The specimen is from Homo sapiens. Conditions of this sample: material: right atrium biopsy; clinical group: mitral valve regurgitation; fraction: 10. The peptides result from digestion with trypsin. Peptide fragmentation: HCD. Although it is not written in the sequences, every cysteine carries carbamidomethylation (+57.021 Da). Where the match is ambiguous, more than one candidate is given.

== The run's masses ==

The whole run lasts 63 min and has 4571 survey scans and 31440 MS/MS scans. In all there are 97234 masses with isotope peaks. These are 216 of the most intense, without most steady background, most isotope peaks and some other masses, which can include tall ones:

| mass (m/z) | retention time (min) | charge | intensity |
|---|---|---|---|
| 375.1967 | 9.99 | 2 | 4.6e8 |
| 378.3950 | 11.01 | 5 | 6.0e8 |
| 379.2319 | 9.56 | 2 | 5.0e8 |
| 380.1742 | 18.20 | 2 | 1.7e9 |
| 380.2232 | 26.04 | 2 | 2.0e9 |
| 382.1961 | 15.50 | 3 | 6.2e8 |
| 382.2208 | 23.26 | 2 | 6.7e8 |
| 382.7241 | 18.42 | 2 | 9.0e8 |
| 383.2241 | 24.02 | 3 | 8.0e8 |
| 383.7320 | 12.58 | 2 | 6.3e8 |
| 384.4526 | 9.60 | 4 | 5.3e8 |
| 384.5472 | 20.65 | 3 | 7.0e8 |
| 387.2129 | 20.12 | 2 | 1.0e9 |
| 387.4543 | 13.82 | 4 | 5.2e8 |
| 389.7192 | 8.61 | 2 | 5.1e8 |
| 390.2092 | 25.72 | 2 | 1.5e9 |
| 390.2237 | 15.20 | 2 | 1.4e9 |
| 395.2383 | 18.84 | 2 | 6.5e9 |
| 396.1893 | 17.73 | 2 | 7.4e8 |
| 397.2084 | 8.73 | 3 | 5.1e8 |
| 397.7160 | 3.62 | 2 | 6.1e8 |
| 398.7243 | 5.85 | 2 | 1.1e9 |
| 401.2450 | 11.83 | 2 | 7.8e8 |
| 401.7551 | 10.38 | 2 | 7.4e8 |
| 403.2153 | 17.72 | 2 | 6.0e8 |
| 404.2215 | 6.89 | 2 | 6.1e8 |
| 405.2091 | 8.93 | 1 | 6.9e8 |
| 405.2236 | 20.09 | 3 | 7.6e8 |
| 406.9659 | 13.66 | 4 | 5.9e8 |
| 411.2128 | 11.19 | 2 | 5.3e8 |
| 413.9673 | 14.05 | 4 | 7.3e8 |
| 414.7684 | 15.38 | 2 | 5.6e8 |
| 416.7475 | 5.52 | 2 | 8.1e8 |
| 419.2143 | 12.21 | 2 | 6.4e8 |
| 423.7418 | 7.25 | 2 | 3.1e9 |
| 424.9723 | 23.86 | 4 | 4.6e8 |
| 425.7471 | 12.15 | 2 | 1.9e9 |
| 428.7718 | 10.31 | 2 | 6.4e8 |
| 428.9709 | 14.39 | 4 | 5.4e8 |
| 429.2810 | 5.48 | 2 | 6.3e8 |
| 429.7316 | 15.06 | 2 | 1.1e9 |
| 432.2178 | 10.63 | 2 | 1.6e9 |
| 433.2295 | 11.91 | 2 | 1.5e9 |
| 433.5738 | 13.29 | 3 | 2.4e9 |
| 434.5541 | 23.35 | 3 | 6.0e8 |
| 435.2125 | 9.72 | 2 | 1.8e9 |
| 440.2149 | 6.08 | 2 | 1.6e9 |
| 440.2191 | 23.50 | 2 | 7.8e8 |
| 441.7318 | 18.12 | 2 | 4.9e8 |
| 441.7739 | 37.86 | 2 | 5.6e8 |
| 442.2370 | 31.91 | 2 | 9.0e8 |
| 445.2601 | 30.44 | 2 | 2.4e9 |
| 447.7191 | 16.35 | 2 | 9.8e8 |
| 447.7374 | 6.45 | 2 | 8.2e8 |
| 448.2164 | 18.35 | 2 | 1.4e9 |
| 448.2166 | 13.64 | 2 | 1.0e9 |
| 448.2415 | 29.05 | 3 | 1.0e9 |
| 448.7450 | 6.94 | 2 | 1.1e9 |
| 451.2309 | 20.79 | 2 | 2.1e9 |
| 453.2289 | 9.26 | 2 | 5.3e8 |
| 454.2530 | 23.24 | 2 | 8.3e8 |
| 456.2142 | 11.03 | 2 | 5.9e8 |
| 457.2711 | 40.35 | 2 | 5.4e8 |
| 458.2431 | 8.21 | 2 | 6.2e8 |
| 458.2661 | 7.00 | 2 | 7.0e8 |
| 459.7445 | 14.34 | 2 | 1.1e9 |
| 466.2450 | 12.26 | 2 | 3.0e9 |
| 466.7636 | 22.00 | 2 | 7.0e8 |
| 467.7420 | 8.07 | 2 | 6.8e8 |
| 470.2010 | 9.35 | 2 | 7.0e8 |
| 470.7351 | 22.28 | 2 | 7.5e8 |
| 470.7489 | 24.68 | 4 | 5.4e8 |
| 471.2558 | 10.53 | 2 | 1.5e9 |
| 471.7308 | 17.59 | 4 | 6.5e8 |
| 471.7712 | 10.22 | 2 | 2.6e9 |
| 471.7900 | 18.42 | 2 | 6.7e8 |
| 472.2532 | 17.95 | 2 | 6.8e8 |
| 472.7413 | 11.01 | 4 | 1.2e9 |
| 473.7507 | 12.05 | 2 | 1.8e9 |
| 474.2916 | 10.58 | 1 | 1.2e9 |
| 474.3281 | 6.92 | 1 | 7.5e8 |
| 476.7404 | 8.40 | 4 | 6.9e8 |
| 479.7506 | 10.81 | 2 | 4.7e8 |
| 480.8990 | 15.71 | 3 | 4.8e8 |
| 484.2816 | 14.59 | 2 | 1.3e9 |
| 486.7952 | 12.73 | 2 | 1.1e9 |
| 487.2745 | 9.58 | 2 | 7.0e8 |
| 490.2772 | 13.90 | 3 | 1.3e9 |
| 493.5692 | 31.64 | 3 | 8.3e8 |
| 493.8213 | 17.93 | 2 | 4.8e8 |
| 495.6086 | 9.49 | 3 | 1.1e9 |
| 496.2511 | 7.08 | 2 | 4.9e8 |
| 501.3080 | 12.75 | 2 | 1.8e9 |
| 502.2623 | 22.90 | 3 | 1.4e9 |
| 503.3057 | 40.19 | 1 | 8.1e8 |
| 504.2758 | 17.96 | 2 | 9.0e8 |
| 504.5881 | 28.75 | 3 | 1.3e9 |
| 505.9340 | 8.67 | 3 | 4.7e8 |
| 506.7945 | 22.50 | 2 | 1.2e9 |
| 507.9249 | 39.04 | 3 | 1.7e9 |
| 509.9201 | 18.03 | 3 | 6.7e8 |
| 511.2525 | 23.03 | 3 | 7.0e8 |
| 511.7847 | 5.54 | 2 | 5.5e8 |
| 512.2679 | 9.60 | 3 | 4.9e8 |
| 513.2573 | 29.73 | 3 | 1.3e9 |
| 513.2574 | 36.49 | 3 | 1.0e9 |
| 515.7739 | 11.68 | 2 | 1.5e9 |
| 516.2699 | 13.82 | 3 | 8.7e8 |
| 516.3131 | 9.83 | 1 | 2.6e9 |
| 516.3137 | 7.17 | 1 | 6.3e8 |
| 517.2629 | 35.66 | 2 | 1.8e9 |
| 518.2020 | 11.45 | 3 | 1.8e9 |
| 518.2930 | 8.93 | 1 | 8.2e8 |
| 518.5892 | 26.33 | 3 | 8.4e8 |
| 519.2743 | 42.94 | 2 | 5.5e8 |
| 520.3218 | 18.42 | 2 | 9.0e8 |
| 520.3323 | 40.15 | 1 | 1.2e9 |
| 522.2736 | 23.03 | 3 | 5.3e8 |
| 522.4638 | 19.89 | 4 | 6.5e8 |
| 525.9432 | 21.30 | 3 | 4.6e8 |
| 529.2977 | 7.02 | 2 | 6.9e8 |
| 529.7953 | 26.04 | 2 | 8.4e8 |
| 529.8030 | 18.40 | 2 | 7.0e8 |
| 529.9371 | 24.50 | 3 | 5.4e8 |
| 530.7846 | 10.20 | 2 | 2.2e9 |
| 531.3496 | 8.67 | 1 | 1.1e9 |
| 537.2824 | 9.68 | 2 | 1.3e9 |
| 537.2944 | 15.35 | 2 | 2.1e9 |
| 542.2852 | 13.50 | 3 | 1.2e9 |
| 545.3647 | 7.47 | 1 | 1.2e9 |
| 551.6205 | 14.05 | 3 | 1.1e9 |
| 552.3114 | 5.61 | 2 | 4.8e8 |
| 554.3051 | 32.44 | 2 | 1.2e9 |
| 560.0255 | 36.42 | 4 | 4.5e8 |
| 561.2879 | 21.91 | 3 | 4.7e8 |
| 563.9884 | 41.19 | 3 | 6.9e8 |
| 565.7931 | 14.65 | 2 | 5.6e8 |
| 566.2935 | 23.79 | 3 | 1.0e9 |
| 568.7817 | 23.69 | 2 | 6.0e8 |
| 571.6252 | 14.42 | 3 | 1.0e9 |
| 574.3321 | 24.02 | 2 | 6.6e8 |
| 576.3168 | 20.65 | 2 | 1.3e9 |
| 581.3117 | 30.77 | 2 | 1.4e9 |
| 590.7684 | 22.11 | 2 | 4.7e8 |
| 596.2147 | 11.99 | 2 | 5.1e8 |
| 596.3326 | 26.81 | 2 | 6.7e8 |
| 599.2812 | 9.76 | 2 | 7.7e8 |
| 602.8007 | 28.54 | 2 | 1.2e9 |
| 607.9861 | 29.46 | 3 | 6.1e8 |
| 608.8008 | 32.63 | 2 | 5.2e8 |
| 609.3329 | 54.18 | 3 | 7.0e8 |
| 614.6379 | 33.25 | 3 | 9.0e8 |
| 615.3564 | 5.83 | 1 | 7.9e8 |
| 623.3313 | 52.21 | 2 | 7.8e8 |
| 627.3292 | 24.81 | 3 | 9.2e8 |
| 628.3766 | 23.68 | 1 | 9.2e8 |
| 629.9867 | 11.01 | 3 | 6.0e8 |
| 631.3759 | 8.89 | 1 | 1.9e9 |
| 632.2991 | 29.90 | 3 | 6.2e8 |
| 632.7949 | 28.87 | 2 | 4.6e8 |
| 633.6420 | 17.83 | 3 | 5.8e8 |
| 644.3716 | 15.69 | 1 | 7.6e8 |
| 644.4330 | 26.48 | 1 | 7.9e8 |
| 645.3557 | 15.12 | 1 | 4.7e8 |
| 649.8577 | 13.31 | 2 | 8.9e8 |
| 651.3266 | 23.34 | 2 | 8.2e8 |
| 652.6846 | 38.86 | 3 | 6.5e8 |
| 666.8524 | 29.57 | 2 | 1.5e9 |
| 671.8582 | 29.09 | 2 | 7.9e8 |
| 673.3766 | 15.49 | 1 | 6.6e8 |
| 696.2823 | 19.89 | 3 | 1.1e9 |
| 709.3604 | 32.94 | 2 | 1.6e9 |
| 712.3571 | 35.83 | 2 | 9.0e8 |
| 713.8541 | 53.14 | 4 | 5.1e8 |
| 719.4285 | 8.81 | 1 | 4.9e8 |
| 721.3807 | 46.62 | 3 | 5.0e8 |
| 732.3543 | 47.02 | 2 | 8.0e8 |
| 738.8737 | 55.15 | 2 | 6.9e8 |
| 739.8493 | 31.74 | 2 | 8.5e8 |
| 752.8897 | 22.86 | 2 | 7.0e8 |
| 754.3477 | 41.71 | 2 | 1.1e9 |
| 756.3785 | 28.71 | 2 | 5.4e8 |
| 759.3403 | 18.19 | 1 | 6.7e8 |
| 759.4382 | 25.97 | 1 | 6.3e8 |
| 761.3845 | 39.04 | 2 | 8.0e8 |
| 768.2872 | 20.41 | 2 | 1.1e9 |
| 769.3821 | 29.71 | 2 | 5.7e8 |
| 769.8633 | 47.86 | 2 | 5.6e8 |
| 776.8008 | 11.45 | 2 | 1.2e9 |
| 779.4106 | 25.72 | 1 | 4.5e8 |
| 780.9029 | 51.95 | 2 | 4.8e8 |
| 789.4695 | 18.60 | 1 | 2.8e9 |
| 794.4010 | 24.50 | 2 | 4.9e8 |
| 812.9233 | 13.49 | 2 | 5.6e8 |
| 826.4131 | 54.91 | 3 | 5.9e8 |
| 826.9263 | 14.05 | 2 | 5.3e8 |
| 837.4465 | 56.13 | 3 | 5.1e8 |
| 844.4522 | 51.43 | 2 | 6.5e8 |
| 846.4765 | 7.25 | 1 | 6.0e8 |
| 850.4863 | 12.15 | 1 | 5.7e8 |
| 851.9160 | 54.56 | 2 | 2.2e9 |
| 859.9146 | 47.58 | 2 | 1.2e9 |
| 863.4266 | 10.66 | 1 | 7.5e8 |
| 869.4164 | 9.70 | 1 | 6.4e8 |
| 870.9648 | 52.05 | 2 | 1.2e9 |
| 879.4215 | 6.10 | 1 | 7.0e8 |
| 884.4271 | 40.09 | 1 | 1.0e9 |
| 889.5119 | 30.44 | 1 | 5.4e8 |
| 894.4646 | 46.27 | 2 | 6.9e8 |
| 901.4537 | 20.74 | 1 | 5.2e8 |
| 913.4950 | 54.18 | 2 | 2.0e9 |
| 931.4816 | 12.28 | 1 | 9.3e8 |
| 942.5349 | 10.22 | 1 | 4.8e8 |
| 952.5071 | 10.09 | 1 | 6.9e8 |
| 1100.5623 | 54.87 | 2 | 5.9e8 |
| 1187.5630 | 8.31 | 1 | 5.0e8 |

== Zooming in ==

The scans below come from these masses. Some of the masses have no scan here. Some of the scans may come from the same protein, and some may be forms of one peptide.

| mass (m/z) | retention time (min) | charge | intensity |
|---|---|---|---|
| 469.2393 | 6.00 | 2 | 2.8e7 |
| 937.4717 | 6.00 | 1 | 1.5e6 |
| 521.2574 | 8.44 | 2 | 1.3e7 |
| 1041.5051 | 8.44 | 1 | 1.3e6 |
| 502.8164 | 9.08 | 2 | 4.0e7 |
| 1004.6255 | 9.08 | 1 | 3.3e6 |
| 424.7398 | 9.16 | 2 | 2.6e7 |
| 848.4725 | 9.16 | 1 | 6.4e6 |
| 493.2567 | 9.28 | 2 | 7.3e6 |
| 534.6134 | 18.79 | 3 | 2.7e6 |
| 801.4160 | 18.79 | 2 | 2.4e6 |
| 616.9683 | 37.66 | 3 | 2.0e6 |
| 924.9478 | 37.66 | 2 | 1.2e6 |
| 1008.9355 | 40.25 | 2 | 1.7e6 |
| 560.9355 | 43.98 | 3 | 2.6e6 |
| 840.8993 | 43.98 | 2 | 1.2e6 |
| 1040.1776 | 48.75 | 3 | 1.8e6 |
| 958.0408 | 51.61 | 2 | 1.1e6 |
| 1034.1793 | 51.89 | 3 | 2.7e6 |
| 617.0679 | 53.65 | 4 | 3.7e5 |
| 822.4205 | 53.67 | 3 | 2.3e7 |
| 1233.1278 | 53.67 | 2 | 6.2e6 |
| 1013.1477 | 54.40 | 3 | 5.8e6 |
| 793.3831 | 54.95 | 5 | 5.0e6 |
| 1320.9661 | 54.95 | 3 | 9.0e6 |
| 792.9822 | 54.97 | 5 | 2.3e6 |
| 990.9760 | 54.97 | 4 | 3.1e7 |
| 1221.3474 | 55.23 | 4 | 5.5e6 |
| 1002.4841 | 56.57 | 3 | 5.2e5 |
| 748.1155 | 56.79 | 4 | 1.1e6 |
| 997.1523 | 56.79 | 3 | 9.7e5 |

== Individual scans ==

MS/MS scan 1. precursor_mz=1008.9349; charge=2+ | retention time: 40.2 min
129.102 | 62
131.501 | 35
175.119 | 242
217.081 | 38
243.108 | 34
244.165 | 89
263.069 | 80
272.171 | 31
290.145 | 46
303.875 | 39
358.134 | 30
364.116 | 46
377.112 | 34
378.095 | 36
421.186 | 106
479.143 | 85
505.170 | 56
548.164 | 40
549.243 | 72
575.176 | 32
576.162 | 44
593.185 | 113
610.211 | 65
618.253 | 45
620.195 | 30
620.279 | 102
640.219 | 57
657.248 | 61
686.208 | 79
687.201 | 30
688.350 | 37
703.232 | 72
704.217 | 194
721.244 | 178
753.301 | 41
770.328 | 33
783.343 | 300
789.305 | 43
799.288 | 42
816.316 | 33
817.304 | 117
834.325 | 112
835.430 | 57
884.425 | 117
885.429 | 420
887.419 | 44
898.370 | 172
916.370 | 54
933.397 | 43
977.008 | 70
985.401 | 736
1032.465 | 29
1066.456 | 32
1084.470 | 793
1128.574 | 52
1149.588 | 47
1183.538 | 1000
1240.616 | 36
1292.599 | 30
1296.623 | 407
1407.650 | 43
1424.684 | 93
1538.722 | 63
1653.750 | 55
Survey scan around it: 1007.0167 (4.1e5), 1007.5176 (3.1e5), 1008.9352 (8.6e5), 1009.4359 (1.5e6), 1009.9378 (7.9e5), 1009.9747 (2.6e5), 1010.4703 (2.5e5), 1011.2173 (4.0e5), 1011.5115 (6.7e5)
Assigned peaks: y10 (1183.538) | y9 (1084.470) | y8 (985.401) | y11 (1296.623) | y6 (783.343) | y1 (175.119) | b6-17 (704.217) | b6 (721.244) | y7 (898.370) | b7-17 (817.304) | b5 (593.185) | b7 (834.325) | y3 (421.186) | y5 (620.279) | y12 (1424.684) | b4 (479.143) | int DM[+15.9949] (263.069) | y4 (549.243) | b6-18 (703.232) | y13 (1538.722) | b6-64 (657.248) | int M[+15.9949]DNQ (505.170) | y14 (1653.750) | b8-17 (916.370) | b3 (364.116) | y2 (290.145) | b5-17 (576.162) | b8 (933.397) | y12-17 (1407.650) | b2 (217.081) | int DM[+15.9949]D (378.095) | int NQ (243.108) | int M[+15.9949]DN (377.112) | b7-18 (816.316) | b7-64 (770.328) | b5-18 (575.176) | y9-18 (1066.456) | int DNQ (358.134) | b9 (1032.465)
Call: TDM[+15.9949]DNQIVVSDYAQMDR (almost certain, 99%)

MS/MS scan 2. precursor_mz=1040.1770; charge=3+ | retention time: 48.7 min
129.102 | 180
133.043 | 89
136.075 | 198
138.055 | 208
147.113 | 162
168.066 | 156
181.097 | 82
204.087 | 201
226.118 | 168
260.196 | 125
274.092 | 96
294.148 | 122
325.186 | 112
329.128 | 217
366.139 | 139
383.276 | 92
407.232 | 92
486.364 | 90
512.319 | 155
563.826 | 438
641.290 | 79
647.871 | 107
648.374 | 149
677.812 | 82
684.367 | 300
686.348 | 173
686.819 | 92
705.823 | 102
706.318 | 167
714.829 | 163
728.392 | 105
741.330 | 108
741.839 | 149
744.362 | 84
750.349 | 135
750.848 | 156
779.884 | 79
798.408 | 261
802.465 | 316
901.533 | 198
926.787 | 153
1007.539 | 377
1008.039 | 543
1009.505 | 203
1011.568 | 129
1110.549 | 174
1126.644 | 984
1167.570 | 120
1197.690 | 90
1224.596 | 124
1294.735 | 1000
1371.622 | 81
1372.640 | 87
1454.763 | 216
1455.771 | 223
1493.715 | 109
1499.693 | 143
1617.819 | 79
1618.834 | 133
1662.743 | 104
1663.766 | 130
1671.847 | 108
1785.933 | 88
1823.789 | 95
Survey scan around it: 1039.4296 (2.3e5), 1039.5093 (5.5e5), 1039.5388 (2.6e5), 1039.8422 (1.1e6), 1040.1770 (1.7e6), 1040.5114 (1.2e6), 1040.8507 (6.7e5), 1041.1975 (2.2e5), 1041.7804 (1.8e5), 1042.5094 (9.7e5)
Assigned peaks: y12 (1294.735) | y10 (1126.644) | y10^2 (563.826) | y7 (802.465) | b6 (684.367) | b8 (798.408) | y13 M+1 (1455.771) | int CPA (329.128) | y13 (1454.763) | b10 (1009.505) | y8 (901.533) | imm. Y (136.075) | y1-18 (129.102) | b11 (1110.549) | int PQ (226.118) | b15-17^2 (706.318) | b15^2 (714.829) | y1 (147.113) | b16^2 M+1 (750.848) | b4 (512.319) | b16-17^2 (741.839) | y12^2 M+1 (648.374) | b16 (1499.693) | b16^2 (750.349) | y14 M+1 (1618.834) | y2 (260.196) | b13 (1224.596) | b12 (1167.570) | int PQV (325.186) | y15-17 (1671.847) | y12^2 (647.871) | b17 (1662.743) | b15-18^2 (705.823) | b3 (383.276) | y11 (1197.690) | y4 (486.364) | imm. C(cam) (133.043) | b14-17^2 (677.812) | b14 (1371.622) | int PQVSND (641.290) | y14 (1617.819)
Call: RLLEGDGGPNTGGM[+15.9949]GAYCPAPQVSNDLLLK selected as M+2 (almost certain, 99%)

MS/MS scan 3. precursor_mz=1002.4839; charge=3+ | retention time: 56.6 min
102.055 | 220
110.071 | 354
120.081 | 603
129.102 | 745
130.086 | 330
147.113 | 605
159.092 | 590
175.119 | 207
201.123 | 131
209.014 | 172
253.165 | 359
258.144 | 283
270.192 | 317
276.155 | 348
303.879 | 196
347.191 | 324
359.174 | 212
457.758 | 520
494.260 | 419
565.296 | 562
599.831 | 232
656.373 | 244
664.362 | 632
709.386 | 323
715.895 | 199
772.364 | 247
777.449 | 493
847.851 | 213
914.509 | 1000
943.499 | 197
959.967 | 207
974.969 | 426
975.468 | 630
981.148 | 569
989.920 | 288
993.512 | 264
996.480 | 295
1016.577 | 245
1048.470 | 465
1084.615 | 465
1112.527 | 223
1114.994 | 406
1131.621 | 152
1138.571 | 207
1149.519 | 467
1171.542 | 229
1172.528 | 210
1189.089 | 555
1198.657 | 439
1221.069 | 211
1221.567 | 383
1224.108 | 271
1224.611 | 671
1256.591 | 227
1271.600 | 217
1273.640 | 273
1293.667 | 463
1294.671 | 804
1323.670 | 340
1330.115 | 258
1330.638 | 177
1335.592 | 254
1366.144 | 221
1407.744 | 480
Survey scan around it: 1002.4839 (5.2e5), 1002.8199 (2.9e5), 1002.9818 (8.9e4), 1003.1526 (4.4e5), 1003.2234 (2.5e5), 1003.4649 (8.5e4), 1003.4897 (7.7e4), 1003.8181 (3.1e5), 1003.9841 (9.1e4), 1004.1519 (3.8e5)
Assigned peaks: y8 (914.509) | y1-18 (129.102) | y6 (664.362) | y1 (147.113) | imm. F (120.081) | imm. W (159.092) | precursor-64^3 (981.148) | y5 (565.296) | y8^2 (457.758) | y7 (777.449) | b9 (1149.519) | b8 (1048.470) | y10 (1084.615) | y11 (1198.657) | y4 (494.260) | b18^2 (1114.994) | b20^2 M+1 (1221.567) | b2-17 (253.165) | imm. H (110.071) | y2 (276.155) | y1-17 (130.086) | y3 (347.191) | b2 (270.192) | precursor-18^3 (996.480) | b16^2 (989.920) | y2-18 (258.144) | b22^2 (1330.115) | b10 (1335.592) | b6 (772.364) | y12^2 (656.373) | y11^2 (599.831) | b19^2 (1171.542) | b21^2 (1256.591) | imm. E (102.055) | b10-64 (1271.600) | b13^2 (847.851) | b20^2 (1221.069) | b3-18^2 (175.119)
Call: LRPEEM[+15.9949]FETWEDDLNGIHIVAFAEK (almost certain, 99%)

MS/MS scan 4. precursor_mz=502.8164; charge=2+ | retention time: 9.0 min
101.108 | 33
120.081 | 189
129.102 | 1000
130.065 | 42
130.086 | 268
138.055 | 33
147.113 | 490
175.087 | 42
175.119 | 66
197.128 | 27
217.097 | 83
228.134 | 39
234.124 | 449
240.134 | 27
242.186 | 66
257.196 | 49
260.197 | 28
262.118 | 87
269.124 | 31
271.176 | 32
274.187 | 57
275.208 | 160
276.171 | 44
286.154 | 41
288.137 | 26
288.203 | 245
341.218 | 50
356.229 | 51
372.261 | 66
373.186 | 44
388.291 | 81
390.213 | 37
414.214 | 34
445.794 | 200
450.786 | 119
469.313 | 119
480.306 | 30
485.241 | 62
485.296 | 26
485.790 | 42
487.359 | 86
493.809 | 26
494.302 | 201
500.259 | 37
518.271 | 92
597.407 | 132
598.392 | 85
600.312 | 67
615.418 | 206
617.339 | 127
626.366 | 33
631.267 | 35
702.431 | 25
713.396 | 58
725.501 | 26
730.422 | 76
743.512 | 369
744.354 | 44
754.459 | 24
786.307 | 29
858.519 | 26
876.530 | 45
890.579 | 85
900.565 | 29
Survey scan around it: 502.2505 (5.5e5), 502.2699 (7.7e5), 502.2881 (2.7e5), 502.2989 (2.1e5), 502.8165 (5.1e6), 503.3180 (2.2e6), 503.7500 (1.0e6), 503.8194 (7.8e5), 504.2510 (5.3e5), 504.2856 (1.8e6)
Assigned peaks: y1-18 (129.102) | y1 (147.113) | a2 (234.124) | y6 (743.512) | y1-17 (130.086) | y5 (615.418) | precursor-17^2 (494.302) | y7^2 (445.794) | imm. F (120.081) | y2 (275.208) | b5 (617.339) | int KQVL (469.313) | b4 (518.271) | b2 (262.118) | y4 (487.359) | y5-17 (598.392) | y7 (890.579) | y3 (388.291) | b6 (730.422) | b5-17 (600.312) | int LK (242.186) | y6^2 (372.261) | b6-17 (713.396) | int KQV (356.229) | int QVL (341.218) | y2-18 (257.196) | int FK (276.171) | b3-17 (373.186) | int QV (228.134) | b3 (390.213) | b4-18 (500.259) | imm. K (101.108) | precursor-18^2 (493.809) | b7 (858.519) | a6 (702.431)
Call: NFKQVLKK (almost certain, 99%)

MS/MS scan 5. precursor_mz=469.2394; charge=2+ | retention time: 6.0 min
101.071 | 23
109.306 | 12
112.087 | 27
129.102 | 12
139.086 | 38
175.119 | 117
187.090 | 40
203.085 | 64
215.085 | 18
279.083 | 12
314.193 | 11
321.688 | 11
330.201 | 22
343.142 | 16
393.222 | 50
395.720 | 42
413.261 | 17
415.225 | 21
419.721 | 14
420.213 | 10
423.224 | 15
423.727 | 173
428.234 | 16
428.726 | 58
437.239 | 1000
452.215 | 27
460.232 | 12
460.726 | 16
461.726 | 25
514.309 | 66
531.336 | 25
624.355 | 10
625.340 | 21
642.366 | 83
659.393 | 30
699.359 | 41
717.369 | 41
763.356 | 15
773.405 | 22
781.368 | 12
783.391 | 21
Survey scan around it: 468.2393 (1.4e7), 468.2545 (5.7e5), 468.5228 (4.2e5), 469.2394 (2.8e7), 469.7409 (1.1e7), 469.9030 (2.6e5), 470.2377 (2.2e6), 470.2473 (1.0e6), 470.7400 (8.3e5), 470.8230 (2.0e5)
Assigned peaks: precursor-64^2 (437.239) | y1 (175.119) | y5-17 (642.366) | y4-17 (514.309) | y6^2 (395.720) | b6-64 (699.359) | y5 (659.393) | imm. R-17 (112.087) | y4 (531.336) | imm. Q (101.071) | y6-17 (773.405) | y5^2 (330.201) | b2-64 (215.085) | y3-17 (413.261) | b3-64 (343.142) | precursor-17^2 (460.726) | b6 (763.356) | b2 (279.083) | precursor-18^2 (460.232) | y2-17 (314.193) | y5-17^2 (321.688)
Call: M[+15.9949]MQTVRR (almost certain, 99%)

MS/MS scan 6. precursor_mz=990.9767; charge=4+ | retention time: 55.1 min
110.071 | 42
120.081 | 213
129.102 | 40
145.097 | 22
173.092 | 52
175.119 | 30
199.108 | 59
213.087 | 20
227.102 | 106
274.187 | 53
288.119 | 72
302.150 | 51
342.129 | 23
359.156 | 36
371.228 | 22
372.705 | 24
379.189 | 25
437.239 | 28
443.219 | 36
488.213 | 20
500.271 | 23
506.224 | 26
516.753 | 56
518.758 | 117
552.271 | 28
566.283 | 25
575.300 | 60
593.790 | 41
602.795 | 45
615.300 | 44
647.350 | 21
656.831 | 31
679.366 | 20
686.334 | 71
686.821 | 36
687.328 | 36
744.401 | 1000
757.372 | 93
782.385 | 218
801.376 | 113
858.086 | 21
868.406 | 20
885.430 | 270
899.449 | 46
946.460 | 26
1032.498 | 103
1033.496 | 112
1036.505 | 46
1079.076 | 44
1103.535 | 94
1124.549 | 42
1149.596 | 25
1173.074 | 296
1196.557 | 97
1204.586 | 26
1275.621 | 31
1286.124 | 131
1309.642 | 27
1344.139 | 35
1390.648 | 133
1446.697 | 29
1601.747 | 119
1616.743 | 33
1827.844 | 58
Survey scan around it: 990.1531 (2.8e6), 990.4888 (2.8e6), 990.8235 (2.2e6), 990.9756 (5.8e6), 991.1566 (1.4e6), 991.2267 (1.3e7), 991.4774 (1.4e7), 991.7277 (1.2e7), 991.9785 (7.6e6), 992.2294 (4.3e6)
Assigned peaks: y6 (744.401) | y20^2 (1173.074) | b8 (885.430) | y20^3 (782.385) | imm. F (120.081) | b13 (1390.648) | y22^2 (1286.124) | y9 (1033.496) | int PE (227.102) | b9 (1032.498) | y10 (1196.557) | b10 (1103.535) | b7 (757.372) | int TAD (288.119) | b6 (686.334) | int PE-28 (199.108) | b9^2 (516.753) | y2 (274.187) | int AT (173.092) | b11^2 (602.795) | b5 (615.300) | y19^2 (1124.549) | imm. H (110.071) | b11-18^2 (593.790) | b8^2 (443.219) | b13-18^2 M+1 (687.328) | b13-18^2 (686.821) | int ATAD (359.156) | b15 (1616.743) | b12 (1275.621) | y1 (175.119) | y12 (1446.697) | b10^2 (552.271) | int EPPL (437.239) | y11 (1309.642) | b11 (1204.586) | y8 (946.460) | int PPLEE (566.283) | b7^2 (379.189) | y6^2 (372.705) | int DPE (342.129) | b4 (500.271) | b3 (371.228) | int AT-28 (145.097) | y5 (647.350) | b8-17 (868.406) | int DP (213.087) | int PPLEEL (679.366)
Call: KEIEDAAQFATADPEPPLEELGYHIYSSDPPFEVR (almost certain, 99%)

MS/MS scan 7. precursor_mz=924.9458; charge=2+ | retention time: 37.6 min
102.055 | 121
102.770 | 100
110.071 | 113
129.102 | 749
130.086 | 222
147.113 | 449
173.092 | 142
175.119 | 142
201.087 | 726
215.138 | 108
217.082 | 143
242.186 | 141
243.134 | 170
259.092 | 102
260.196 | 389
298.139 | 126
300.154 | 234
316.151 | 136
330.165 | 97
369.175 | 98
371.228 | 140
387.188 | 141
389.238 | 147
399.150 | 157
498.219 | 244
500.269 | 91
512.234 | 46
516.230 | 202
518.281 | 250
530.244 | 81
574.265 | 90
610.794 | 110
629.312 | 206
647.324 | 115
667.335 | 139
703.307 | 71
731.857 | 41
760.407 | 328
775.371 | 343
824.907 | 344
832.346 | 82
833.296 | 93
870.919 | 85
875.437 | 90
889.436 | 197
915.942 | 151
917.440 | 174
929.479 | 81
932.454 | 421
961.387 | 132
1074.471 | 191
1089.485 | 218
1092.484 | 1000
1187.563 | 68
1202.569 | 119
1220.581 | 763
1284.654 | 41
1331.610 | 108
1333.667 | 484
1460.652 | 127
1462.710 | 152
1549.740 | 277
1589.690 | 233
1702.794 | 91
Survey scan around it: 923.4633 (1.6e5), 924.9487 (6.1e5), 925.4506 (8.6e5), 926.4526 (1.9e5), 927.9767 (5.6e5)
Assigned peaks: y9 (1092.484) | y10 (1220.581) | y1-18 (129.102) | b2 (201.087) | y11 (1333.667) | y1 (147.113) | y8 (932.454) | y2 (260.196) | y14^2 (824.907) | y13^2 (775.371) | y6 (760.407) | y13 (1549.740) | y4 (518.281) | b5-18 (498.219) | b3 (300.154) | b14 (1589.690) | y1-17 (130.086) | b10 (1089.485) | b6 (629.312) | b5 (516.230) | y15^2 (889.436) | y9-18 (1074.471) | b8 (917.440) | int EL (243.134) | y12 (1462.710) | precursor-18^2 (915.942) | y3 (389.238) | int SE (217.082) | a2 (173.092) | y2-18 (242.186) | b4 (387.188) | y3-18 (371.228) | y11^2 (667.335) | int EVS (316.151) | b13 (1460.652) | int EVS-18 (298.139) | imm. E (102.055) | b11 (1202.569) | y5 (647.324) | y10^2 (610.794) | b12 (1331.610) | int EL-28 (215.138) | int EE (259.092) | b4-18 (369.175) | int SEL (330.165) | b15 (1702.794) | y4-18 (500.269) | y7 (875.437) | y12^2 (731.857)
Call: AEVSELKCGDLEEELK (almost certain, 99%)

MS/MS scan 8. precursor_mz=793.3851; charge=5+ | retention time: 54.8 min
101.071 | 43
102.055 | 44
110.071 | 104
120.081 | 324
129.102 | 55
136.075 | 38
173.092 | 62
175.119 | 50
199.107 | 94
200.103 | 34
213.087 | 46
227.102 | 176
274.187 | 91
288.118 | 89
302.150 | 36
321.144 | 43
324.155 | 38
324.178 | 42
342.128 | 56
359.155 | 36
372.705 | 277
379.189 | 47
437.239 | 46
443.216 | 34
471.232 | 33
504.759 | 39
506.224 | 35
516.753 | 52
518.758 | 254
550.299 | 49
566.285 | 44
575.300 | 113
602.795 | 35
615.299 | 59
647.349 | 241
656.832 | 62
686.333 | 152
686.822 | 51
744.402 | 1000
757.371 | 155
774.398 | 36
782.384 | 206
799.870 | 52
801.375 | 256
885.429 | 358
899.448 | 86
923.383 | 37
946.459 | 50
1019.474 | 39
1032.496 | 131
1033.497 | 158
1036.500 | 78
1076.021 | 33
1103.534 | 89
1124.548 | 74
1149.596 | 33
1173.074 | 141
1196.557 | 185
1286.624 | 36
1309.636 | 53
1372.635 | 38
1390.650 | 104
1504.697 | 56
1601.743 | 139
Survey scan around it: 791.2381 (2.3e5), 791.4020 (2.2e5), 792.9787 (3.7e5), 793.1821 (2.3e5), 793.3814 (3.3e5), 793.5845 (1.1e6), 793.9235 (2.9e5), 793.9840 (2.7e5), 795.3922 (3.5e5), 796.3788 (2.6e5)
Assigned peaks: y6 (744.402) | b8 (885.429) | imm. F (120.081) | y6^2 (372.705) | y5 (647.349) | y20^3 (782.384) | y10 (1196.557) | int PE (227.102) | y9 (1033.497) | b7 (757.371) | b6 (686.333) | y20^2 (1173.074) | b9 (1032.496) | b13 (1390.650) | imm. H (110.071) | int PE-28 (199.107) | y2 (274.187) | int TAD (288.118) | b10 (1103.534) | y19^2 (1124.548) | int AT (173.092) | b5 (615.299) | int DPE (342.128) | y11 (1309.636) | b9^2 (516.753) | b15-18^2 (799.870) | b13-18^2 (686.822) | y1 (175.119) | y8 (946.459) | y4 (550.299) | b7^2 (379.189) | int EPPL (437.239) | int DP (213.087) | imm. E (102.055) | int PPLEE (566.285) | imm. Q (101.071) | y5^2 (324.178) | y17^2 (1019.474) | b13-18 (1372.635) | int PEP (324.155) | imm. Y (136.075) | int ATAD (359.155) | b11^2 (602.795) | b8^2 (443.216) | int AQ (200.103) | y18^2 (1076.021) | int LGYH (471.232)
Call: KEIEDAAQFATADPEPPLEELGYHIYSSDPPFEVR selected as M+2 (almost certain, 99%)

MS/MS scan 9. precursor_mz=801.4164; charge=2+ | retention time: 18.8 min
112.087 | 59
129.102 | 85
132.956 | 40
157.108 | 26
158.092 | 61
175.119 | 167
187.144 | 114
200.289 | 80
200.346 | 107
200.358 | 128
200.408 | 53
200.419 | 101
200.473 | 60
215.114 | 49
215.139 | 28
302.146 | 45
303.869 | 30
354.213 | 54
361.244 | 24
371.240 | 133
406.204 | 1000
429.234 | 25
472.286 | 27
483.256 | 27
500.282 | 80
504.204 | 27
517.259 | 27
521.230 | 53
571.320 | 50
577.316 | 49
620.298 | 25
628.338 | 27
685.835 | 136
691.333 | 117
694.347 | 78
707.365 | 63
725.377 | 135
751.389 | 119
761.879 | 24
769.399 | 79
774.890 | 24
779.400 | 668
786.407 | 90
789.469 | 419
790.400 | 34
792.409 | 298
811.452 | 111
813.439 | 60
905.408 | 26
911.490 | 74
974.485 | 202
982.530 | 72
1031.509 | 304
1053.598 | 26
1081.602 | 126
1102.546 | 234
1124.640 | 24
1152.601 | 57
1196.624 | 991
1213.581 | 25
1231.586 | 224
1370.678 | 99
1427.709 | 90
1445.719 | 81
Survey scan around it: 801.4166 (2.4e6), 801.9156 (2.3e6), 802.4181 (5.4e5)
Assigned peaks: y4 (406.204) | b12 (1196.624) | y11 (1031.509) | precursor-18^2 (792.409) | y12 (1102.546) | y13 (1231.586) | y10 (974.485) | y1 (175.119) | y14-17^2 (685.835) | b3 (371.240) | b11 (1081.602) | y7 (691.333) | a2 (187.144) | b14 (1370.678) | b15 (1427.709) | b4 (500.282) | y14^2 (694.347) | b9 (911.490) | b10 (982.530) | y1-17 (158.092) | imm. R-17 (112.087) | b3-17 (354.213) | y5 (521.230) | b5 (571.320) | y2-17 (215.114) | y3-17 (302.146) | y8 (790.400) | b2 (215.139) | b6 (628.338) | y5-17 (504.204) | a4 (472.286) | b4-17 (483.256) | y1-18 (157.108) | a11 (1053.598) | y6 (620.298) | y13-18 (1213.581)
Call: TLREAGPSVAVDSSGR (almost certain, 99%)

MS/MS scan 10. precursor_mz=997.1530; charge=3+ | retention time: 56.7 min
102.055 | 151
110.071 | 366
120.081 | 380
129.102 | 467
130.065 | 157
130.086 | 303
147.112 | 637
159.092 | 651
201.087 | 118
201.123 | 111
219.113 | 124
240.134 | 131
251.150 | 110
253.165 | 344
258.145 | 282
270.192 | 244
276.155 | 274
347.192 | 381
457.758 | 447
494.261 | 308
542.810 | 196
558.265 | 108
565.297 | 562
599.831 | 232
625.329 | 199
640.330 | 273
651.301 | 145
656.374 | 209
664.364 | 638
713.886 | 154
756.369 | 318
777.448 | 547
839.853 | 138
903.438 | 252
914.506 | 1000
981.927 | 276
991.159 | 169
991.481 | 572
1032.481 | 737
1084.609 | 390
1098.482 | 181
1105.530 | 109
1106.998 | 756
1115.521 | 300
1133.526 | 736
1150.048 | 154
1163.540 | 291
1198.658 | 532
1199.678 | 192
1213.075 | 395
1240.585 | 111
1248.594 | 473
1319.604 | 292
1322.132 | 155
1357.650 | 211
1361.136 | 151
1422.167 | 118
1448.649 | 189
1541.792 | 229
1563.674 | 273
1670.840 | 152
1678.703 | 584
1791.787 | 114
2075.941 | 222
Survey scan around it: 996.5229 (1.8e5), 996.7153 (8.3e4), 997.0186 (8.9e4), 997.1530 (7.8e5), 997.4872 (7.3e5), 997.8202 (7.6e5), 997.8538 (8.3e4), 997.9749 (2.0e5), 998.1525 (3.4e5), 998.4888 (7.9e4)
Compared with scan 3, the neutral mass is about 15.99 Da lighter. Shared peaks include scan 3's y6, y7, y8, y8^2, y10, y11, y11^2 and y12^2. Shifted by that mass, divided by the ion's charge: that scan's b6 to 756.369, b8 to 1032.481, b9 to 1133.526, b10 to 1319.604, b13^2 to 839.853.
Assigned peaks: y8 (914.506) | b18^2 (1106.998) | b8 (1032.481) | b9 (1133.526) | imm. W (159.092) | y6 (664.364) | y1 (147.112) | b13 (1678.703) | precursor-17^3 (991.481) | y5 (565.297) | y7 (777.448) | y11 (1198.658) | b21^2 (1248.594) | y1-18 (129.102) | y8^2 (457.758) | b20^2 (1213.075) | y10 (1084.609) | y3 (347.192) | imm. F (120.081) | imm. H (110.071) | b2-17 (253.165) | b6 (756.369) | y4 (494.261) | y1-17 (130.086) | b9-18 (1115.521) | b10 (1319.604) | b19^2 (1163.540) | y2-18 (258.145) | b16^2 (981.927) | y2 (276.155) | b12 (1563.674) | b7 (903.438) | b2 (270.192) | y11^2 (599.831) | y14 (1541.792) | b17 (2075.941) | b23^2 (1357.650) | y12^2 (656.374) | b5 (625.329) | y10^2 (542.810) | b11 (1448.649) | b18-17^2 (1098.482) | b22^2 (1322.132) | y13^2 (713.886) | y15 (1670.840) | imm. E (102.055) | b10-18^2 (651.301) | b13^2 (839.853) | b4-17^2 (240.134) | int AF (219.113) | int AE (201.087) | b24^2 (1422.167) | b14 (1791.787) | int IH (251.150) | a9 (1105.530) | b9-18^2 (558.265)
Call: LRPEEMFETWEDDLNGIHIVAFAEK (almost certain, 99%)

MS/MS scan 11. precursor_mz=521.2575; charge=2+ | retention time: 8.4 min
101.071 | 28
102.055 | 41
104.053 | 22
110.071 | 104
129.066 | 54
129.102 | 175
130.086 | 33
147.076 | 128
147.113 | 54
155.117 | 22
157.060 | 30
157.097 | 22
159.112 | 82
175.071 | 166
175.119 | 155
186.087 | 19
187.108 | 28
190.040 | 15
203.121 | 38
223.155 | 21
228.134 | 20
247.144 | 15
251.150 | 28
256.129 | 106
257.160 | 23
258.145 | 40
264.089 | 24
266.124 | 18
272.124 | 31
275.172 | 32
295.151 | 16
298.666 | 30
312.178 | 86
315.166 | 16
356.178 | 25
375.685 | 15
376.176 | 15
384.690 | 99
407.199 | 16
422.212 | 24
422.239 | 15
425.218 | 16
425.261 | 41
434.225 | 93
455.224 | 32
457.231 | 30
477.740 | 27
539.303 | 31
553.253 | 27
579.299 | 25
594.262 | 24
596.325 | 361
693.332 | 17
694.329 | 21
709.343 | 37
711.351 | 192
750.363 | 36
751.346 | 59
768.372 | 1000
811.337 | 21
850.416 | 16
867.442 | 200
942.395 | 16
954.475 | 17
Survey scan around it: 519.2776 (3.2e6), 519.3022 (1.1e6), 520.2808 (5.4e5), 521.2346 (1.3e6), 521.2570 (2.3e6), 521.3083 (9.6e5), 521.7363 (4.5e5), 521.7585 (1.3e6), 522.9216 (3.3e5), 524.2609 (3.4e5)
Assigned peaks: y7 (768.372) | y5 (596.325) | y8 (867.442) | y6 (711.351) | int VG-28 (129.102) | b2 (175.071) | y1 (175.119) | a2 (147.076) | b3-18 (256.129) | imm. H (110.071) | y7^2 (384.690) | y8^2 (434.225) | y2 (312.178) | int SV-28 (159.112) | y7-17 (751.346) | y3 (425.261) | int VGN[+0.9840] (272.124) | y4 (539.303) | b2-18 (157.060) | y5^2 (298.666) | int SV (187.108) | int LH (251.150) | y9^2 (477.740) | y6^2 (356.178) | y5-17 (579.299) | int GNLH (422.212) | int VG (157.097) | y6-17 (694.329) | int LH-28 (223.155) | int NL (228.134) | y9 (954.475) | y8-17 (850.416) | y2-17 (295.151) | y7-17^2 (376.176)
Call: SSVGN[+0.9840]GNLHR (almost certain, 99%)

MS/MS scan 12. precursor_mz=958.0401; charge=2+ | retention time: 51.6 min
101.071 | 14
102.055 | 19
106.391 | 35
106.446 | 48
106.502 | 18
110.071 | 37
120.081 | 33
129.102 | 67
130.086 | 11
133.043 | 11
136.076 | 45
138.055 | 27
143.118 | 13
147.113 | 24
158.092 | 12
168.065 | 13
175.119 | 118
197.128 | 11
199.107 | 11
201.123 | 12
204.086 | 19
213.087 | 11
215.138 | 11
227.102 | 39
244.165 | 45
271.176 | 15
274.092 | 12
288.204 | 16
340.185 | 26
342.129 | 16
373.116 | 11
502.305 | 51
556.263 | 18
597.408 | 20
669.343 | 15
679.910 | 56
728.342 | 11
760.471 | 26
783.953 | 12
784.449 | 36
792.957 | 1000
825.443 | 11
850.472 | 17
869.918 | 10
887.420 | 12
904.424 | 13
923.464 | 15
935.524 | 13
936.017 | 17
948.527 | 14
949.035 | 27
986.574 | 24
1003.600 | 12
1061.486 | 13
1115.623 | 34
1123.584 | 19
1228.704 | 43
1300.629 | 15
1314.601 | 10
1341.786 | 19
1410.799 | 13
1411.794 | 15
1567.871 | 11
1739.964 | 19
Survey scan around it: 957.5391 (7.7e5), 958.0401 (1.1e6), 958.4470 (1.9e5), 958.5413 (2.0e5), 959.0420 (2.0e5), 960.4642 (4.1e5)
Assigned peaks: y13^2 (792.957) | y1 (175.119) | y11^2 (679.910) | y8^2 (502.305) | imm. Y (136.076) | y10-17 (1228.704) | int PE (227.102) | y13-17^2 (784.449) | y9-17 (1115.623) | precursor-17^2 (949.035) | int PEI (340.185) | y6 (760.471) | y8-17 (986.574) | y5 (597.408) | b15 (1739.964) | y11-17 (1341.786) | imm. E (102.055) | b5 (556.263) | y14^2 (850.472) | int DPE (342.129) | y2 (288.204) | b6 (669.343) | b11-17 (1300.629) | y2-17 (271.176) | precursor-18^2 (948.527) | y13-18^2 (783.953) | y8 (1003.600) | y1-17 (158.092) | int PE-28 (199.107) | y13-17 (1567.871) | b2 (215.138) | b2-18 (197.128) | int DP (213.087)
Call: ITDPEILESRYPVILR selected as M+1 (almost certain, 99%)

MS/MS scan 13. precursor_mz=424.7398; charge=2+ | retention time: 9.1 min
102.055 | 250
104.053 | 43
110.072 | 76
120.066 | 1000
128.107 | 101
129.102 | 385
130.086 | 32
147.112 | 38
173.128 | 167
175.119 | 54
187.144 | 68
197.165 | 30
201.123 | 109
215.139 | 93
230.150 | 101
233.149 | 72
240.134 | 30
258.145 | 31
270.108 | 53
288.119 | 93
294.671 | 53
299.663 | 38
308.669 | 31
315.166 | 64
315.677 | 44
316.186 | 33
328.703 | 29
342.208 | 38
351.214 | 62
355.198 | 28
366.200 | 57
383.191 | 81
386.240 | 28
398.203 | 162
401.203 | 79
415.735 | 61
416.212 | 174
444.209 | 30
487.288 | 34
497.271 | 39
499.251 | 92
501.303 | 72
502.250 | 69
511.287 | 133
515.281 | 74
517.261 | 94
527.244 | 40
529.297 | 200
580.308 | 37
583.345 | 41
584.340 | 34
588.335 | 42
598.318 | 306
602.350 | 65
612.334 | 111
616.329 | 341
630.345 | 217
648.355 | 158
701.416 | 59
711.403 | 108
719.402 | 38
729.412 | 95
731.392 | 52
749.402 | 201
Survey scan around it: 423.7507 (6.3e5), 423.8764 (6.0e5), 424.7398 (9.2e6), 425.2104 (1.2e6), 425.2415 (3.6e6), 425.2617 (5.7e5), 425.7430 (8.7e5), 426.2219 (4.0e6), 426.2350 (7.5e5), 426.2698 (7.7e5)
Assigned peaks: y1 (120.066) | b6 (616.329) | b6-18 (598.318) | y1-18 (102.055) | y6-18 (630.345) | y7 (749.402) | int TKGE (416.212) | a2 (173.128) | y6 (648.355) | b2 (201.123) | b7-18 (711.403) | int TK (230.150) | b7 (729.412) | int GET (288.119) | y2-18 (215.139) | int GETL (401.203) | b5 (515.281) | y2 (233.149) | y5-18 (502.250) | int KGE (315.166) | precursor-18^2 (415.735) | a7 (701.416) | y7-18^2 (366.200) | int GET-18 (270.108) | y7-18 (731.392) | y6-18^2 (315.677) | a6 (588.335) | b5-18 (497.271) | b6-18^2 (299.663) | a5 (487.288) | y3-18 (316.186) | b5^2 (258.145) | b6^2 (308.669) | b4 (386.240)
Call: VTKGETLT (almost certain, 99%)

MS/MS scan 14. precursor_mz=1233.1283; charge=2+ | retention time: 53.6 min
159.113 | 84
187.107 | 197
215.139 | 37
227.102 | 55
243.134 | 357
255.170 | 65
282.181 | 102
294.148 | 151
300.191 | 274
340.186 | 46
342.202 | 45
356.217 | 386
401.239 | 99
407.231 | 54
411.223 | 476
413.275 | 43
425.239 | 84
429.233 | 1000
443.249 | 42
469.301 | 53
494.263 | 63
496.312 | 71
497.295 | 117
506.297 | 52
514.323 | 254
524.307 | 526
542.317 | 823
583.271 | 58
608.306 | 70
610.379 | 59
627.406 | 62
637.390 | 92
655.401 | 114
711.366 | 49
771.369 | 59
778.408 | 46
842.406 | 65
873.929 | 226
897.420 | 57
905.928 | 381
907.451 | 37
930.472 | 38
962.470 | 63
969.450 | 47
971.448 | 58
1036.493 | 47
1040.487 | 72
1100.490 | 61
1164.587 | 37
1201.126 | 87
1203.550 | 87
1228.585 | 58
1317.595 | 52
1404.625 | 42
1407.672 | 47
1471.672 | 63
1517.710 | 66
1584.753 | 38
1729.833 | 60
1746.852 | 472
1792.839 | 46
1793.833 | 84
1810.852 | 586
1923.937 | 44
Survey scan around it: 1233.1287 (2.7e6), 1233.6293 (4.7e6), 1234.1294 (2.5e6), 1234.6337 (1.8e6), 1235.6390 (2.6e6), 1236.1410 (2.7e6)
Assigned peaks: b4 (429.233) | b5 (542.317) | y15 (1810.852) | b5-18 (524.307) | b4-18 (411.223) | y15-64 (1746.852) | int LEL (356.217) | y15^2 (905.928) | int LE (243.134) | b3 (300.191) | a5 (514.323) | y15-64^2 (873.929) | b2 (187.107) | y2 (294.148) | b6 (655.401) | b3-18 (282.181) | a4 (401.239) | b6-18 (637.390) | precursor-64^2 (1201.126) | y15-17 (1793.833) | a2 (159.113) | y5 (608.306) | y7 (842.406) | y4 (494.263) | y16^2 (962.470) | y12 (1471.672) | a6 (627.406) | y9 (1100.490) | y6 (771.369) | int PELNE (583.271) | y8 (971.448) | y10 (1228.585) | y15-17^2 (897.420) | int PE (227.102) | y3 (407.231) | int LELI (469.301) | int PELNEK (711.366) | y12-64 (1407.672) | y9-64 (1036.493) | int IPE (340.186) | y7-64 (778.408) | y15-18 (1792.839) | int VLE (342.202) | y16 (1923.937) | y16-64^2 (930.472) | y13 (1584.753) | y10-64 (1164.587) | int LE-28 (215.139) | y8-64 (907.451)
Call: SVLELIPELNEKEEAYNSLM[+15.9949]K (almost certain, 99%)

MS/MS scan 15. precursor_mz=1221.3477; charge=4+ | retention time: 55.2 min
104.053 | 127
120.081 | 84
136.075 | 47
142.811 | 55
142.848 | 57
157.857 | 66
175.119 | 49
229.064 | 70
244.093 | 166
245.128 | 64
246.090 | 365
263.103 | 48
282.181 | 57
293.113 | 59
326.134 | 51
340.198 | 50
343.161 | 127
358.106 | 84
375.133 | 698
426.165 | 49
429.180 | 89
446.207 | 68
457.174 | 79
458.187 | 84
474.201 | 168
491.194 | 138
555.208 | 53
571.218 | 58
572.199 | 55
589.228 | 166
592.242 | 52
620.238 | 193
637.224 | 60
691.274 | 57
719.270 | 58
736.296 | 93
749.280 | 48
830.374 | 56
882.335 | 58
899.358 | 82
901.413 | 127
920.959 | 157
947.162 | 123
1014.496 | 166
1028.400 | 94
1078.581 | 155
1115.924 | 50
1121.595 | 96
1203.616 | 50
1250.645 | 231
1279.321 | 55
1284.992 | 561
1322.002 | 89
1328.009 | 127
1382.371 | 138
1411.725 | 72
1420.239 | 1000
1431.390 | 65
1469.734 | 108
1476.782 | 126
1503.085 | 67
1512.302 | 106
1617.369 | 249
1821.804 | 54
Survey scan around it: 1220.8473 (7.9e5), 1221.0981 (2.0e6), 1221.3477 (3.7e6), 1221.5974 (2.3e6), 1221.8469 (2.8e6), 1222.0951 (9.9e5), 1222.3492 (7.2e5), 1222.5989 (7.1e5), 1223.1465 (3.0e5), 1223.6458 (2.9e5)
Assigned peaks: y23^2 (1420.239) | b3 (375.133) | y32^3 (1284.992) | b2 (246.090) | y27^2 (1617.369) | y20^2 (1250.645) | int PFMDE (620.238) | b4 (474.201) | int NE (244.093) | b5 (589.228) | y27^3 (1078.581) | int PFMD (491.194) | y34^3 (1382.371) | y33^3 (1328.009) | int NEV (343.161) | imm. M (104.053) | y24^2 (1476.782) | y23^3 (947.162) | y36^3 (1469.734) | y25^2 (1512.302) | y28^3 (1121.595) | b8 (1028.400) | b6 (736.296) | imm. F (120.081) | int NEVD (458.187) | b3-17 (358.106) | b7 (899.358) | b4-17 (457.174) | y23-17^2 (1411.725) | b2-17 (229.064) | a4 (446.207) | y35^3 (1431.390) | int PF (245.128) | int YE (293.113) | b6-17 (719.270) | b7-17 (882.335) | b5-18 (571.218) | int PIA (282.181) | b5-17 (572.199) | int DFYE (555.208) | int PNK (340.198) | y30^3 (1203.616) | y1 (175.119) | int DFY (426.165) | int DF (263.103) | imm. Y (136.075)
Call: MNEVDFYEPFMDEPIAIPNKPYTEEELVEFVKEHQRPTLR selected as M+2 (highly likely, 90%)

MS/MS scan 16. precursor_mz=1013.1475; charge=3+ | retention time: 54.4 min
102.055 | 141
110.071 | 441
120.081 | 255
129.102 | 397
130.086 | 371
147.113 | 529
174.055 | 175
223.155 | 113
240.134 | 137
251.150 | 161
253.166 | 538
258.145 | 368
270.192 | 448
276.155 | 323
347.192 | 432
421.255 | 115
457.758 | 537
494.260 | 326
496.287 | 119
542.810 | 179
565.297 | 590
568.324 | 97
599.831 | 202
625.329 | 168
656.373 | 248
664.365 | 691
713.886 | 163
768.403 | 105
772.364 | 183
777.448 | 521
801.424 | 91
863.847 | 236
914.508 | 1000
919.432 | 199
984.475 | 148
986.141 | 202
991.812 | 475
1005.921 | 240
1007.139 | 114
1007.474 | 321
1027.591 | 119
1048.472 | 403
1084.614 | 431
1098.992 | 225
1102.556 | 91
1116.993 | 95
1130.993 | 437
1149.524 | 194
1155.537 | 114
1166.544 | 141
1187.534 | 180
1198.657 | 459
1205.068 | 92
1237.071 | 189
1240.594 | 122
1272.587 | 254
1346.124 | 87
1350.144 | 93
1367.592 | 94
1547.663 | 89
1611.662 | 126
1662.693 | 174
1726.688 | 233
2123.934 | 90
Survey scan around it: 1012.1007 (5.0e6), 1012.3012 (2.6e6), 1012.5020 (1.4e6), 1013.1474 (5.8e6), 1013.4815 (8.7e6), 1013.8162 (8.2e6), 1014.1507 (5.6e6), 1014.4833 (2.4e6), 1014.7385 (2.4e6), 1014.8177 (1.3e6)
Relative to scan 3, this peptide measures about 31.99 Da heavier. Shared peaks include scan 3's y6, y7, y8, y8^2, y10, y11, y11^2 and y12^2. Moved by the same mass, divided by the ion's charge: that scan's b10 to 1367.592, b13^2 to 863.847, b16^2 to 1005.921, b18^2 to 1130.993, b19^2 to 1187.534.
Assigned peaks: y8 (914.508) | y6 (664.365) | y5 (565.297) | b2-17 (253.166) | y8^2 (457.758) | y1 (147.113) | y7 (777.448) | precursor-64^3 (991.812) | y11 (1198.657) | b2 (270.192) | imm. H (110.071) | b18^2 (1130.993) | y3 (347.192) | y10 (1084.614) | b8 (1048.472) | y1-18 (129.102) | y1-17 (130.086) | y2-18 (258.145) | y4 (494.260) | y2 (276.155) | precursor-17^3 (1007.474) | imm. F (120.081) | b21^2 (1272.587) | y12^2 (656.373) | b16^2 (1005.921) | b13^2 (863.847) | b13 (1726.688) | y11^2 (599.831) | b7 (919.432) | b9 (1149.524) | b20^2 (1237.071) | b6 (772.364) | b19^2 (1187.534) | y10^2 (542.810) | b13-64 (1662.693) | b5 (625.329) | y13^2 (713.886) | int IH (251.150) | b8-64 (984.475) | imm. E (102.055) | b4-17^2 (240.134) | b12 (1611.662) | y9 (1027.591) | b4 (496.287) | int GIHI (421.255) | precursor-18^3 (1007.139) | int IH-28 (223.155) | b10 (1367.592) | b17 (2123.934) | b12-64 (1547.663) | b22^2 (1346.124)
Call: LRPEEM[+15.9949]FETW[+31.9898]EDDLNGIHIVAFAEK (highly likely, 90%)

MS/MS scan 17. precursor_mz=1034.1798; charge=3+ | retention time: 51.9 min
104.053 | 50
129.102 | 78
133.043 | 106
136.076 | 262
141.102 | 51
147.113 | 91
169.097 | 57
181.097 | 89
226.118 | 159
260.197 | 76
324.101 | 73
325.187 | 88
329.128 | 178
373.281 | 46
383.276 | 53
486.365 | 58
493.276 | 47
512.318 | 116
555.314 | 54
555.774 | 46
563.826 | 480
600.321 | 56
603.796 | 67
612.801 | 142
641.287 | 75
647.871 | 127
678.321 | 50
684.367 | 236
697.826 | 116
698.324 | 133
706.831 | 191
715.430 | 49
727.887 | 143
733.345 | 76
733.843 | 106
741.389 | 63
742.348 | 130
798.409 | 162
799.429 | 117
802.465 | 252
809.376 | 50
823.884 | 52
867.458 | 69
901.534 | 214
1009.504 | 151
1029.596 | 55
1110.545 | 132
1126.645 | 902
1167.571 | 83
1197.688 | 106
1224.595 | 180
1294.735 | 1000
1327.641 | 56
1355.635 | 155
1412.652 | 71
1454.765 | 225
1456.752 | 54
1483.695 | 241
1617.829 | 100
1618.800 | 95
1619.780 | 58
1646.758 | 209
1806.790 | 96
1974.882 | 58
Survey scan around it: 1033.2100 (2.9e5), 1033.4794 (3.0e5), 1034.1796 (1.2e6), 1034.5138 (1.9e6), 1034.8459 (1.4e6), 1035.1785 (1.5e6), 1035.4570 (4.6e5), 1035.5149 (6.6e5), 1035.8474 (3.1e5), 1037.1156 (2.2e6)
Assigned peaks: y12 (1294.735) | y10 (1126.645) | y10^2 (563.826) | imm. Y (136.076) | y7 (802.465) | b16 (1483.695) | b6 (684.367) | y13 (1454.765) | y8 (901.534) | b17 (1646.758) | b15^2 (706.831) | b13 (1224.595) | int CPA (329.128) | b8 (798.409) | int PQ (226.118) | b14 (1355.635) | b10 (1009.504) | y13^2 (727.887) | b13^2 (612.801) | b15-17^2 (698.324) | b11 (1110.545) | b16^2 (742.348) | y12^2 (647.871) | b4 (512.318) | b15-18^2 (697.826) | imm. C(cam) (133.043) | y11 (1197.688) | b16-17^2 (733.843) | y14 (1617.829) | b18 (1806.790) | y1 (147.113) | int PQV (325.187) | b12 (1167.571) | y1-18 (129.102) | b16-18^2 (733.345) | y2 (260.197) | int PQVSND (641.287) | int YC (324.101) | b15 (1412.652) | b13-18^2 (603.796) | b7 (741.389) | b20 (1974.882) | y4 (486.365) | int PA (169.097) | a14 (1327.641) | y9 (1029.596) | y10-17^2 (555.314) | b3 (383.276) | b17^2 (823.884) | int PA-28 (141.102) | b14^2 (678.321) | imm. M (104.053) | y6 (715.430) | int PAPQV (493.276) | b11^2 (555.774) | y3 (373.281)
Call: RLLEGDGGPNTGGMGAYCPAPQVSNDLLLK (almost certain, 99%)

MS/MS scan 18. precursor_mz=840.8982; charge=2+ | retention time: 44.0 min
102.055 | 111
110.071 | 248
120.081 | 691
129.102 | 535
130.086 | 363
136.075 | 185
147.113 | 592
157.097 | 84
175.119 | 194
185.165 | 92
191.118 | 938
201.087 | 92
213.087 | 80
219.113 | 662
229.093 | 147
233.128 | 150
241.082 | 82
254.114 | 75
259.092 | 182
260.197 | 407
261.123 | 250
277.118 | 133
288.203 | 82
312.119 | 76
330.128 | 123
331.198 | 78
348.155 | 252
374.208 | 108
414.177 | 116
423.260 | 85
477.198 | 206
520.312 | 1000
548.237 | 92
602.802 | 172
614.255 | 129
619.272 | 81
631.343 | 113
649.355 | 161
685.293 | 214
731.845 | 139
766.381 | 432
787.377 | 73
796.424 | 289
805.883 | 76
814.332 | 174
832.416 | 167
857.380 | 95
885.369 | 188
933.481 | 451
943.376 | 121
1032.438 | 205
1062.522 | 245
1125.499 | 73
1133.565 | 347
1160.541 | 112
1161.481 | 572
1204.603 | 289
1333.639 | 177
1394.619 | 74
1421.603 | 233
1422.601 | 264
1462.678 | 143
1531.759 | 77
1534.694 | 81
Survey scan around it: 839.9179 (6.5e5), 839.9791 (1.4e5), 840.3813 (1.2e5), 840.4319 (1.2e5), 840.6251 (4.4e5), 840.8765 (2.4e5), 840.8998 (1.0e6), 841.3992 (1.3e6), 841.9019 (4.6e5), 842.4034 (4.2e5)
Assigned peaks: y4 (520.312) | a2 (191.118) | imm. F (120.081) | b2 (219.113) | y1 (147.113) | b10 (1161.481) | y1-18 (129.102) | y7 (933.481) | y2 (260.197) | y1-17 (130.086) | y9 (1133.565) | y10 (1204.603) | y6 (796.424) | b12 M+1 (1422.601) | b3 (348.155) | int PY (261.123) | imm. H (110.071) | y8 (1062.522) | b12 (1421.603) | b4 (477.198) | b9 (1032.438) | b8 (885.369) | imm. Y (136.075) | int EE (259.092) | y11 (1333.639) | y10^2 (602.802) | y5 (649.355) | int PY-28 (233.128) | y12 (1462.678) | y12^2 (731.845) | int FE (277.118) | int EEA (330.128) | int EHF (414.177) | imm. E (102.055) | int PYI (374.208) | a8 (857.380) | b5 (548.237) | int EA (201.087) | y3 (423.260) | int EE-18 (241.082) | b6 (619.272) | b13 (1534.694) | int EEA-18 (312.119)
Call: AFEEAAEHFQ[+0.9840]PYIK (almost certain, 99%)

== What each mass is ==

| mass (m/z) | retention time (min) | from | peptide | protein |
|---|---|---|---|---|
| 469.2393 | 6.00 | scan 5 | M[+15.9949]MQTVRR | PDHA1 |
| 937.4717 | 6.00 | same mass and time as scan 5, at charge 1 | M[+15.9949]MQTVRR | PDHA1 |
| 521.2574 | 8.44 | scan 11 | SSVGN[+0.9840]GNLHR | PKP2 |
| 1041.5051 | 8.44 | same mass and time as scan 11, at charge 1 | SSVGN[+0.9840]GNLHR | PKP2 |
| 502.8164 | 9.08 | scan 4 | NFKQVLKK | CASQ2 |
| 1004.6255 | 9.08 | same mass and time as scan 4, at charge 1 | NFKQVLKK | CASQ2 |
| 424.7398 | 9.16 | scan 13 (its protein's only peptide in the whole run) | VTKGETLT | BRK1 (rests on one peptide) |
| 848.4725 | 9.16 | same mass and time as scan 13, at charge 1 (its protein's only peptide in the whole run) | VTKGETLT | BRK1 (rests on one peptide) |
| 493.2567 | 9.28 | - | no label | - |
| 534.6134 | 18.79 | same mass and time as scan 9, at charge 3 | TLREAGPSVAVDSSGR | PKP2 |
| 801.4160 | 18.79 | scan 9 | TLREAGPSVAVDSSGR | PKP2 |
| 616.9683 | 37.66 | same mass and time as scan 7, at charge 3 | AEVSELKCGDLEEELK | TPM4 |
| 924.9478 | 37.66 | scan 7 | AEVSELKCGDLEEELK | TPM4 |
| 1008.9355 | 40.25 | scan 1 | TDM[+15.9949]DNQIVVSDYAQMDR | CCT4 |
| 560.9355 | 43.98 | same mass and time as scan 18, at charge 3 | AFEEAAEHFQ[+0.9840]PYIK | CASQ2 |
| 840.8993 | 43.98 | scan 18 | AFEEAAEHFQ[+0.9840]PYIK | CASQ2 |
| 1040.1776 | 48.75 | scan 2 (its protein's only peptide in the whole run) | RLLEGDGGPNTGGM[+15.9949]GAYCPAPQVSNDLLLK selected as M+2 | GART (rests on one peptide) |
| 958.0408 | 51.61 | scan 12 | ITDPEILESRYPVILR selected as M+1 | OPLAH |
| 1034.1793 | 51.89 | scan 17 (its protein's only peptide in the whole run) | RLLEGDGGPNTGGMGAYCPAPQVSNDLLLK | GART (rests on one peptide) |
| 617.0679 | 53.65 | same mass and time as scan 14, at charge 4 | SVLELIPELNEKEEAYNSLM[+15.9949]K | LRPPRC |
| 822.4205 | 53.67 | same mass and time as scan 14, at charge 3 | SVLELIPELNEKEEAYNSLM[+15.9949]K | LRPPRC |
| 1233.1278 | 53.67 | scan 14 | SVLELIPELNEKEEAYNSLM[+15.9949]K | LRPPRC |
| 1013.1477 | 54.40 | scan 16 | LRPEEM[+15.9949]FETW[+31.9898]EDDLNGIHIVAFAEK | CASQ2 |
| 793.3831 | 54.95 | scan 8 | KEIEDAAQFATADPEPPLEELGYHIYSSDPPFEVR selected as M+2 | PDHA1 |
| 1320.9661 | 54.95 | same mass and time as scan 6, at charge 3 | KEIEDAAQFATADPEPPLEELGYHIYSSDPPFEVR | PDHA1 |
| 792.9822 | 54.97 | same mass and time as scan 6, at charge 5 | KEIEDAAQFATADPEPPLEELGYHIYSSDPPFEVR | PDHA1 |
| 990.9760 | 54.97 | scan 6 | KEIEDAAQFATADPEPPLEELGYHIYSSDPPFEVR | PDHA1 |
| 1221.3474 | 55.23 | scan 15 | MNEVDFYEPFMDEPIAIPNKPYTEEELVEFVKEHQRPTLR selected as M+2 | CASQ2 |
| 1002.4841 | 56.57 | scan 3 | LRPEEM[+15.9949]FETWEDDLNGIHIVAFAEK | CASQ2 |
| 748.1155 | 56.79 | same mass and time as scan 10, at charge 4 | LRPEEMFETWEDDLNGIHIVAFAEK | CASQ2 |
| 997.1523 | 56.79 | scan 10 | LRPEEMFETWEDDLNGIHIVAFAEK | CASQ2 |

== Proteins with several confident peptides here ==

- Scans 3, 4, 10, 15, 16 and 18: 4 peptides of Calsequestrin-2 (CASQ2, O14958). These scans cover residues 41-48, 181-194, 211-250 and 252-276 of its 399 residues.
- Scans 5, 6 and 8: 2 peptides of Pyruvate dehydrogenase E1 component subunit alpha, somatic form, mitochondrial (PDHA1, P08559). These scans cover residues 67-73 and 344-378 of its 390 residues.
- Scans 9 and 11: 2 peptides of Plakophilin-2 (PKP2, Q99959). These scans cover residues 70-79 and 300-315 of its 881 residues.